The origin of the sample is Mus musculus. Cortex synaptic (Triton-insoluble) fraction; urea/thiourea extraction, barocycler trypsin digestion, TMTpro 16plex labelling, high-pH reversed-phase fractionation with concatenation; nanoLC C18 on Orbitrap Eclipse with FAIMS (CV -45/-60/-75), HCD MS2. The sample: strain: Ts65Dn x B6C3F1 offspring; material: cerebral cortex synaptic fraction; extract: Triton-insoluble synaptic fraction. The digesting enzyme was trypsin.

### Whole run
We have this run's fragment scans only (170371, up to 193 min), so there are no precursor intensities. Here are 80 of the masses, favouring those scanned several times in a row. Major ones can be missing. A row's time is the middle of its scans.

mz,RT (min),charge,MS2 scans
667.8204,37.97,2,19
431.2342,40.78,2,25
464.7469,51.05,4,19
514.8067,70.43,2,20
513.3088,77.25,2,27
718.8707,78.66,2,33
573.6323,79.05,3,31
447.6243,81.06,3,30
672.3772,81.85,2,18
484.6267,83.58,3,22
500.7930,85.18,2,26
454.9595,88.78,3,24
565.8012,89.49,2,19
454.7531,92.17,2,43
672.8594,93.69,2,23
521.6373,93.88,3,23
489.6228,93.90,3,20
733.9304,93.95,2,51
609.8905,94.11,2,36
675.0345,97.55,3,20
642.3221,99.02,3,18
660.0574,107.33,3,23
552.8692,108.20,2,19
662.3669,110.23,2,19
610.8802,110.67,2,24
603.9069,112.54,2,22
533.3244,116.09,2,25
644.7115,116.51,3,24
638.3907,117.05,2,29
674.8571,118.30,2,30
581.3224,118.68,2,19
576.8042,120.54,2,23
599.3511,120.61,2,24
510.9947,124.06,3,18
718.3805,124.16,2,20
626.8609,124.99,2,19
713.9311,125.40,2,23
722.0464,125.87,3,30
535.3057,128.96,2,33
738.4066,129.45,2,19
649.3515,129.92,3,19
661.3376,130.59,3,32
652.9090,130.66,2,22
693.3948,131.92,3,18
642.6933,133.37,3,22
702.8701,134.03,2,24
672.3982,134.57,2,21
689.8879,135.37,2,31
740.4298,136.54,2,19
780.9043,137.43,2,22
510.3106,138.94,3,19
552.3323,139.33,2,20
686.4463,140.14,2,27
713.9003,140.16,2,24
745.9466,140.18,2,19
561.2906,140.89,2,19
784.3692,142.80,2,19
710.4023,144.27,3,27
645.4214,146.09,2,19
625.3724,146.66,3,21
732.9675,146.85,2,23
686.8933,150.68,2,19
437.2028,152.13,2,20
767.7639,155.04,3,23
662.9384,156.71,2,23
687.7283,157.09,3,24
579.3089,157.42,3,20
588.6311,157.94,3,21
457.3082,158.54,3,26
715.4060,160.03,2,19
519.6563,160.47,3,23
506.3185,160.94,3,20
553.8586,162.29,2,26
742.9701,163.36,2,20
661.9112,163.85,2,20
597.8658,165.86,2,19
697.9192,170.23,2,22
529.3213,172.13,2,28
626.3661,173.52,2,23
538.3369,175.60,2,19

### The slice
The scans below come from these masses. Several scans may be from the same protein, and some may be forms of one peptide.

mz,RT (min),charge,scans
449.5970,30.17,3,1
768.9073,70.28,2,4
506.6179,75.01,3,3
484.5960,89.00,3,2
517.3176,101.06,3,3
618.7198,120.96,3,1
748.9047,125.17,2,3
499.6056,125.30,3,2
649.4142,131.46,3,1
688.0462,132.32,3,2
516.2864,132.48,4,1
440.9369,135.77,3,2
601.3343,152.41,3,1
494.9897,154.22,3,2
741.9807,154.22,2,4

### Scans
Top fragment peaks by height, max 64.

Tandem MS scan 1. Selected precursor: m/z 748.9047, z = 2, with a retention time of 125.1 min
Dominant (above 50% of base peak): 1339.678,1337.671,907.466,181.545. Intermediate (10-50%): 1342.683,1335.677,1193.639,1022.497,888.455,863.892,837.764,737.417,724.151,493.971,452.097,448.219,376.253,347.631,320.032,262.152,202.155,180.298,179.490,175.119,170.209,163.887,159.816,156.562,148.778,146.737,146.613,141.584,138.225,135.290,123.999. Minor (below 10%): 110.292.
Identified fragments: y1 (175.119); y2 (262.152); y8 (907.466); y9 (1022.497); b1 (376.253); b4 (737.417)
Interpretation: [+304.2071]-AVDFLAANESR
ID confidence: very strong, 99%
Also possible: -
Protein: Inner nuclear membrane protein Man1 (Lemd3, Q9WU40)

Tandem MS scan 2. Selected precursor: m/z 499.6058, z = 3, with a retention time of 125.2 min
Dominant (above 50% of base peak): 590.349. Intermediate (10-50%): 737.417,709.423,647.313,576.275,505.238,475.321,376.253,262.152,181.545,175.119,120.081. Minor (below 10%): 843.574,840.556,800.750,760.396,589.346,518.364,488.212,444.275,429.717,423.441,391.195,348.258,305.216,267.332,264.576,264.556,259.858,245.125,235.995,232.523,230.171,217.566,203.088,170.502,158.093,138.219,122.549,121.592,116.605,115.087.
The same neutral mass as scan 1, at another charge and at about the same time. Shared peaks include that scan's b1, b4, y1 and y2.
Identified fragments: y1 (175.119); y2 (262.152); y3 (391.195); y4 (505.238); y5 (576.275); y6 (647.313); y7 (760.396); b1 (376.253); b2 (475.321); b3 (590.349); b4 (737.417); y1-NH3 (158.093); y2-NH3 (245.125); y4-NH3 (488.212); a1 (348.258); a4 (709.423); immonium F (120.081); tag ion (305.216)
Interpretation: [+304.2071]-AVDFLAANESR
ID confidence: very strong, 99%
Also possible: -
Protein: Inner nuclear membrane protein Man1 (Lemd3, Q9WU40)

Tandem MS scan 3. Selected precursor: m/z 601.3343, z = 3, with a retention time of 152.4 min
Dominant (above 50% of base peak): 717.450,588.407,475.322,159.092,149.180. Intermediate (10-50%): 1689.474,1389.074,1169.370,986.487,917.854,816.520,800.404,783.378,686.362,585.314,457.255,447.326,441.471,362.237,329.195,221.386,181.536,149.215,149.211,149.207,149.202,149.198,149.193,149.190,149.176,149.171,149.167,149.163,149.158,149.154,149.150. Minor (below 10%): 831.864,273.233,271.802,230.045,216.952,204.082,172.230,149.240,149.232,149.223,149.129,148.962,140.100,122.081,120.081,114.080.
Identified fragments: y3 (329.195); y4 (457.255); y5 (585.314); y6 (686.362); y7 (800.404); y8 (986.487); b1 (362.237); b2 (475.322); b3 (588.407); b4 (717.450); b5 (816.520); y7-NH3 (783.378); a2 (447.326); immonium W (159.092)
Interpretation: [+304.2071]-GILEVWNTQQGPR
ID confidence: very strong, 99%
Also possible: -
Protein: Rab3 GTPase-activating protein non-catalytic subunit (Rab3gap2, Q8BMG7)

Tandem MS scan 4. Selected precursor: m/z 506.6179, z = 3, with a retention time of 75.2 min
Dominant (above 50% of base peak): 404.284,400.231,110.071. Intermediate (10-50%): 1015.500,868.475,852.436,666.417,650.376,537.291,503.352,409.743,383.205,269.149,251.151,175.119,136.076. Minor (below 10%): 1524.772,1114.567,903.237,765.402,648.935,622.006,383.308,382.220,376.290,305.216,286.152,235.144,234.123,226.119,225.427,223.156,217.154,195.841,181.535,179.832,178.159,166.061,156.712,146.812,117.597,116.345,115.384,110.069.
Identified fragments: y1 (175.119); y3 (400.231); y4 (537.291); y4++ (269.149); y5 (650.376); y6 (765.402); y6++ (383.205); y7 (852.436); y8 (1015.500); y9 (1114.567); b1 (404.284); b2 (503.352); b3 (666.417); b5 (868.475); y2-NH3 (286.152); y3-H2O (382.220); a1 (376.290); LH-CO internal (223.156); PQ internal (226.119); LH internal (251.151); immonium H (110.071); immonium Y (136.076); tag ion (305.216)
Interpretation: [+304.2071]-VVYSDLHPQR
ID confidence: very strong, 99%
Also possible: -
Protein: Hyccin 2 (Hycc2, Q8C729)

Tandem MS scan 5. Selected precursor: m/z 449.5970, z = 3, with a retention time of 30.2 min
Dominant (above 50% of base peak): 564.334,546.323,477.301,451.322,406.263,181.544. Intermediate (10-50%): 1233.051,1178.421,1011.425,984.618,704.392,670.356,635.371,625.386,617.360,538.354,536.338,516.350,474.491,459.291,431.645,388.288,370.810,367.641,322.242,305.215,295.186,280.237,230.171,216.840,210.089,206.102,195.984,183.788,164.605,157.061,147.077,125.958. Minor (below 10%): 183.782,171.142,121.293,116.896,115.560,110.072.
Identified fragments: y1 (451.322); y2 (538.354); y3 (625.386); b1 (406.263); b2 (477.301); b3 (564.334); b4 (635.371); b2-H2O (459.291); b3-H2O (546.323); b4-H2O (617.360); b5-H2O (704.392); a3 (536.338); tag ion (305.215)
Interpretation: [+304.2071]-TASASSSK[+304.2071]
ID confidence: very strong, 99%
Also possible: -
Protein: Hyccin 2 (Hycc2, Q8C729)

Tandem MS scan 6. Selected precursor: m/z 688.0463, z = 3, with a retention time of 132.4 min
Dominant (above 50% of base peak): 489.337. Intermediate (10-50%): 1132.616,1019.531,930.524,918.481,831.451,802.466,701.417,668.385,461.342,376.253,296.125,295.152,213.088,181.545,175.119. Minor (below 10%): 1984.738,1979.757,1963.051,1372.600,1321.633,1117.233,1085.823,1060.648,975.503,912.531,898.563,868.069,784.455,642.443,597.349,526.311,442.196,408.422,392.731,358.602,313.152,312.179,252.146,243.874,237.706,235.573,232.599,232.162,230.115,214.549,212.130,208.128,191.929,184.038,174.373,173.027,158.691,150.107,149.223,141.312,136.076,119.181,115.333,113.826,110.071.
Identified fragments: y1 (175.119); y2 (312.179); y4 (526.311); y5 (597.349); y6 (668.385); y7 (831.451); y8 (918.481); y9 (1019.531); y10 (1132.616); b1 (376.253); b2 (489.337); b4 (701.417); b5 (802.466); b6 (930.524); y2-NH3 (295.152); b5-H2O (784.455); a2 (461.342); PD internal (213.088); TQ internal (230.115); PDTQ internal (442.196); immonium H (110.071); immonium Y (136.076)
Interpretation: [+304.2071]-ALPDTQITSYAATLHR
ID confidence: very strong, 99%
Also possible: -
Protein: Hyccin 2 (Hycc2, Q8C729)

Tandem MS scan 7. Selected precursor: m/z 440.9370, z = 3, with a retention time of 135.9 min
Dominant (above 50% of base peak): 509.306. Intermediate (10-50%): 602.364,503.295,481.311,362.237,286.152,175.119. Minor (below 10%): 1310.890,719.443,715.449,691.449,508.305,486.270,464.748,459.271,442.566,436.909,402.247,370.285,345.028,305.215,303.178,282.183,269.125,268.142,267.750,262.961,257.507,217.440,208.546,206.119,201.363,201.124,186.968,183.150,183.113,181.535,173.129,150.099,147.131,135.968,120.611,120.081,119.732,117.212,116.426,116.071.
Identified fragments: y1 (175.119); y2 (303.178); y3 (402.247); y4 (503.295); y5 (602.364); y6 (715.449); b1 (362.237); b2 (509.306); b4 (719.443); y2-NH3 (286.152); y4-NH3 (486.270); a2 (481.311); a4 (691.449); VT-CO internal (173.129); VT-H2O internal (183.113); VT internal (201.124); immonium F (120.081); tag ion (305.215)
Interpretation: [+304.2071]-GFPLVTVQR
ID confidence: very strong, 99%
Also possible: -
Protein: Leucyl-cystinyl aminopeptidase (Lnpep, Q8C129)

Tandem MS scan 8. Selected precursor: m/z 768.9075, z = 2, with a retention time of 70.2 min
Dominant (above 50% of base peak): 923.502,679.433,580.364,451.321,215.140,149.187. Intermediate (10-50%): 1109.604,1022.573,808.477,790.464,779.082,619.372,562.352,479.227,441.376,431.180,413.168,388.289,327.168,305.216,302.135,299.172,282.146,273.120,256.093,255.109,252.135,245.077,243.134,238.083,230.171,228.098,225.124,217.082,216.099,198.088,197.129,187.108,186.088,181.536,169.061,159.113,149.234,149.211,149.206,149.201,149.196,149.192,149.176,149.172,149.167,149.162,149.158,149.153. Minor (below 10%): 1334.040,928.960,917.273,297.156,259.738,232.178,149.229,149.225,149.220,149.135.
Identified fragments: no assignments
Interpretation: no confident match

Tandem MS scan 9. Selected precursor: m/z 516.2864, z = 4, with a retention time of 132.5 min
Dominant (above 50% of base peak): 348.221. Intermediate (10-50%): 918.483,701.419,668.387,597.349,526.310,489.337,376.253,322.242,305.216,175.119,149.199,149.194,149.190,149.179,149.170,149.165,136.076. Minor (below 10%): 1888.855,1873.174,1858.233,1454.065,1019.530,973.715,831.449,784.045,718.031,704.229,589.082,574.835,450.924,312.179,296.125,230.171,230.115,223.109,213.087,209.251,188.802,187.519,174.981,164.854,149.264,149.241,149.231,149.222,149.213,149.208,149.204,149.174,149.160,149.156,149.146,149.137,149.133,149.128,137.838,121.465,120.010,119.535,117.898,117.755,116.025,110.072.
The same neutral mass as scan 6, in a different charge state and at about the same time. Recurring here: that scan's y1, y2, y4, y5, y6, y7, y8 and y9.
Identified fragments: y1 (175.119); y2 (312.179); y4 (526.310); y5 (597.349); y6 (668.387); y7 (831.449); y8 (918.483); y9 (1019.530); b1 (376.253); b2 (489.337); b4 (701.419); immonium H (110.072); immonium Y (136.076); tag ion (305.216)
Interpretation: [+304.2071]-ALPDTQITSYAATLHR
ID confidence: very strong, 99%
Also possible: -
Protein: Hyccin 2 (Hycc2, Q8C729)

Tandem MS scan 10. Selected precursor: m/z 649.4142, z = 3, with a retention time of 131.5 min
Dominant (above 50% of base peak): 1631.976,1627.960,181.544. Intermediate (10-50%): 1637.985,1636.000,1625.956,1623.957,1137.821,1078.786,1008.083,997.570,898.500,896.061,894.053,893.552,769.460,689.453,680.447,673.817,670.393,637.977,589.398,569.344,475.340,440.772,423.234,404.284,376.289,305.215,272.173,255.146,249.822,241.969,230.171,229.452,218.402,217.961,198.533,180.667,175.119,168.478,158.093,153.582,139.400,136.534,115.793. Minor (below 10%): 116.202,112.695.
Identified fragments: y1 (175.119); y2 (272.173); y5 (569.344); y6 (670.393); y7 (769.460); y8 (898.500); y9 (997.570); b1 (404.284); b3++ (475.340); b5++ (589.398); b7++ (689.453); y1-NH3 (158.093); y2-NH3 (255.146); b7-H2O++ (680.447); a1 (376.289); tag ion (305.215)
Interpretation: [+304.2071]-VLK[+304.2071]VEVTPTVPR
ID confidence: very strong, 99%
Also possible: -
Protein: Hyccin 2 (Hycc2, Q8C729)

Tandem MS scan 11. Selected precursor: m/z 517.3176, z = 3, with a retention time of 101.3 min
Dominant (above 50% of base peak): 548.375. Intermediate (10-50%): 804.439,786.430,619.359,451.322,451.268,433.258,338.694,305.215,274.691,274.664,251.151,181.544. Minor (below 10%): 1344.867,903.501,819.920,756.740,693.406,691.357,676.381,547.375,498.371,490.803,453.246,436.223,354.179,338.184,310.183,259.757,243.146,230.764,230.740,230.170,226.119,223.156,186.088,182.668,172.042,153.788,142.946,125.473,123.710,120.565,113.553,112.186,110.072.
Identified fragments: y1 (451.322); y2 (548.375); y2++ (274.691); b2 (251.151); b3 (338.184); b4 (451.268); b5++ (274.664); b6 (619.359); b6++ (310.183); b7 (676.381); b7++ (338.694); b8 (804.439); b9 (903.501); b4-H2O (433.258); b8-H2O (786.430); a2 (223.156); GQ internal (186.088); PAG internal (226.119); PAGQ internal (354.179); PAGQV internal (453.246); immonium H (110.072); tag ion (305.215)
Interpretation: HLSLPAGQVVPK[+304.2071]
ID confidence: very strong, 99%
Also possible: -
Protein: Hyccin 2 (Hycc2, Q8C729)

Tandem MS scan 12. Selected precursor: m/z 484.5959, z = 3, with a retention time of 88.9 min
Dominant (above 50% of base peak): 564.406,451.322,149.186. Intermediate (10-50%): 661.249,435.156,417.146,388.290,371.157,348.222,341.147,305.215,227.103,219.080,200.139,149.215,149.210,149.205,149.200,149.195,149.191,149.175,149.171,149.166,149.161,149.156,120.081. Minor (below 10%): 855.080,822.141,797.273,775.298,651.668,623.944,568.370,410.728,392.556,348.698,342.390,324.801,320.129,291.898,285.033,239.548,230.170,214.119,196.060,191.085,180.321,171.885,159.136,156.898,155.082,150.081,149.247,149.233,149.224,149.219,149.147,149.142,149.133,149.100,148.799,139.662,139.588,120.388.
Identified fragments: y1 (451.322); y2 (564.406); b2 (219.080); b3 (320.129); b4 (435.156); b6 (661.249); b7 (775.298); b2-CH4SO (155.082); b4-CH4SO (371.157); b4-H2O (417.146); a2 (191.085); PEN internal (341.147); tag ion (305.215)
Interpretation: M[+15.9949]ATDPENIIK[+304.2071]
ID confidence: very strong, 99%
Also possible: -
Protein: Synaptophysin (Syp, Q62277)

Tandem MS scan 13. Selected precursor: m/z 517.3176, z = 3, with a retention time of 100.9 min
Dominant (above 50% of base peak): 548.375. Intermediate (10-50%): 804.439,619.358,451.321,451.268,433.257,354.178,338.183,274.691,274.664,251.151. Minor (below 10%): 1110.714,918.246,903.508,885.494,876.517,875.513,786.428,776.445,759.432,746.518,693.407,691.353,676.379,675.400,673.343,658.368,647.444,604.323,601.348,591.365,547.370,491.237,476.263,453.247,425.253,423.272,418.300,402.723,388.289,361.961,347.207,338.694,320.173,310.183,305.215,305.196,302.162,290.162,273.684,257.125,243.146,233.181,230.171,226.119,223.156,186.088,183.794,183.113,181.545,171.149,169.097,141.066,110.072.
Same precursor as scan 11 and at about the same time. Recurring here: that scan's b6++, b7, b7++, b8, b9, y1, y2 and y2++.
Identified fragments: y1 (451.321); y2 (548.375); y2++ (274.691); y3 (647.444); y4 (746.518); b2 (251.151); b3 (338.183); b4 (451.268); b5++ (274.664); b6 (619.358); b6++ (310.183); b7 (676.379); b7++ (338.694); b8 (804.439); b8++ (402.723); b9 (903.508); b3-H2O (320.173); b4-H2O (433.257); b6-H2O (601.348); b7-H2O (658.368); b8-H2O (786.428); b9-H2O (885.494); a2 (223.156); a4 (423.272); a6 (591.365); a8 (776.445); a9 (875.513); PA internal (169.097); GQ internal (186.088); PAG internal (226.119); AGQ internal (257.125); PAGQ internal (354.178); PAGQV internal (453.247); immonium H (110.072); tag ion (305.215)
Interpretation: HLSLPAGQVVPK[+304.2071]
ID confidence: very strong, 99%
Also possible: -
Protein: Hyccin 2 (Hycc2, Q8C729)

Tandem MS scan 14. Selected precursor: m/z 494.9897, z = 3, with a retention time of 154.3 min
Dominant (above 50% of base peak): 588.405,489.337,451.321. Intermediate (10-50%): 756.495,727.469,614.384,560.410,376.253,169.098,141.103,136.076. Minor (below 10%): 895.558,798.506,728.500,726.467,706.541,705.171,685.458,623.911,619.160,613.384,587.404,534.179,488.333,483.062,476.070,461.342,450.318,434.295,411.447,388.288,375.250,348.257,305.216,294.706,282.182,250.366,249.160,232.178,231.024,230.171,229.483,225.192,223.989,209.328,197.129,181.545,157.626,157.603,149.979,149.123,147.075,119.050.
Identified fragments: y1 (451.321); y2 (614.384); y3 (727.469); y4 (798.506); y5 (895.558); b1 (376.253); b2 (489.337); b3 (588.405); b4 (685.458); b5 (756.495); y1-NH3 (434.295); a1 (348.257); a2 (461.342); a3 (560.410); a5 (728.500); PA-CO internal (141.103); PA internal (169.098); VP internal (197.129); PAL internal (282.182); immonium Y (136.076); tag ion (305.216)
Interpretation: [+304.2071]-ALVPALYK[+304.2071]
ID confidence: very strong, 99%
Also possible: -
Protein: Hyccin 2 (Hycc2, Q8C729)

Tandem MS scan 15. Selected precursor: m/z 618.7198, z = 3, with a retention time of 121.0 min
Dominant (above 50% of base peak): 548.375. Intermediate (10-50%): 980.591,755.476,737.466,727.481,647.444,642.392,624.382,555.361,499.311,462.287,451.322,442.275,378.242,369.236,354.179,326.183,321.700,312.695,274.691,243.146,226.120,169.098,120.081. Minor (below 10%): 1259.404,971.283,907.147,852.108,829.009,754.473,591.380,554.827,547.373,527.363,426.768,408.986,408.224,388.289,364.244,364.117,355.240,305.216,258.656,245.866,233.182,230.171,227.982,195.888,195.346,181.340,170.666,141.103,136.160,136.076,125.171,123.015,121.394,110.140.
Against scan 11, this peptide measures about 304.21 Da heavier. Shared peaks include that scan's y1, y2 and y2++. Moved by the same mass, divided by the ion's charge: that scan's b2 to 555.361, b3 to 642.392, b4 to 755.476, b5++ to 426.768, b6++ to 462.287.
Identified fragments: y1 (451.322); y2 (548.375); y2++ (274.691); y3 (647.444); b1 (442.275); b2 (555.361); b3 (642.392); b3++ (321.700); b4 (755.476); b4++ (378.242); b5++ (426.768); b6++ (462.287); b7 (980.591); b8++ (554.827); b3-H2O (624.382); b3-H2O++ (312.695); b4-H2O (737.466); b4-H2O++ (369.236); a2 (527.363); a4 (727.481); PA-CO internal (141.103); PA internal (169.098); PAG internal (226.120); PAGQ internal (354.179); tag ion (305.216)
Interpretation: [+304.2071]-HLSLPAGQVVPK[+304.2071]
ID confidence: very strong, 99%
Also possible: -
Protein: Hyccin 2 (Hycc2, Q8C729)

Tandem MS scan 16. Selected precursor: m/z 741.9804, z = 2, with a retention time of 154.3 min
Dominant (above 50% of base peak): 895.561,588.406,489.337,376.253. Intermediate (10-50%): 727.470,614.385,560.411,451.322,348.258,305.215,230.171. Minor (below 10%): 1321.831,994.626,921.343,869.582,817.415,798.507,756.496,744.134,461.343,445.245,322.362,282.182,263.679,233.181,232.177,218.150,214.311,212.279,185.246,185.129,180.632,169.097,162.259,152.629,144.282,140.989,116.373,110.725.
The same neutral mass as scan 14, in a different charge state and at about the same time. Shared peaks include scan 14's b2, b3, b5, y1, y2, y3, y4 and y5.
Identified fragments: y1 (451.322); y2 (614.385); y3 (727.470); y4 (798.507); y5 (895.561); y6 (994.626); b1 (376.253); b2 (489.337); b3 (588.406); b5 (756.496); b6 (869.582); a1 (348.258); a2 (461.343); a3 (560.411); PA internal (169.097); AL internal (185.129); PAL internal (282.182); PALY internal (445.245); tag ion (305.215)
Interpretation: [+304.2071]-ALVPALYK[+304.2071]
ID confidence: very strong, 99%
Also possible: -
Protein: Hyccin 2 (Hycc2, Q8C729)

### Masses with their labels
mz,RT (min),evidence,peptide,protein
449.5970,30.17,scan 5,[+304.2071]-TASASSSK[+304.2071],Hycc2
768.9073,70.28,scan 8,no label,-
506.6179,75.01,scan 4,[+304.2071]-VVYSDLHPQR,Hycc2
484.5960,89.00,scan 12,M[+15.9949]ATDPENIIK[+304.2071],Syp
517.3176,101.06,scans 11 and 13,HLSLPAGQVVPK[+304.2071],Hycc2
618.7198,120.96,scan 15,[+304.2071]-HLSLPAGQVVPK[+304.2071],Hycc2
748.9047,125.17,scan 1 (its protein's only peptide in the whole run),[+304.2071]-AVDFLAANESR,Lemd3 (rests on one peptide)
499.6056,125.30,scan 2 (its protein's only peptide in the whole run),[+304.2071]-AVDFLAANESR,Lemd3 (rests on one peptide)
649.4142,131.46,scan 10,[+304.2071]-VLK[+304.2071]VEVTPTVPR,Hycc2
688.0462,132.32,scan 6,[+304.2071]-ALPDTQITSYAATLHR,Hycc2
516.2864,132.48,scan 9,[+304.2071]-ALPDTQITSYAATLHR,Hycc2
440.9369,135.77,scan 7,[+304.2071]-GFPLVTVQR,Lnpep
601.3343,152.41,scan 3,[+304.2071]-GILEVWNTQQGPR,Rab3gap2
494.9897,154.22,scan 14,[+304.2071]-ALVPALYK[+304.2071],Hycc2
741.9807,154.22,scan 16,[+304.2071]-ALVPALYK[+304.2071],Hycc2

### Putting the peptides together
- Scans 4, 5, 6, 9, 10, 11, 13, 14, 15 and 16: 6 peptides of Hyccin 2 (Hycc2, Q8C729). These scans cover residues 18-33, 36-43, 160-169, 300-311, 428-439 and 448-455 of its 530 residues.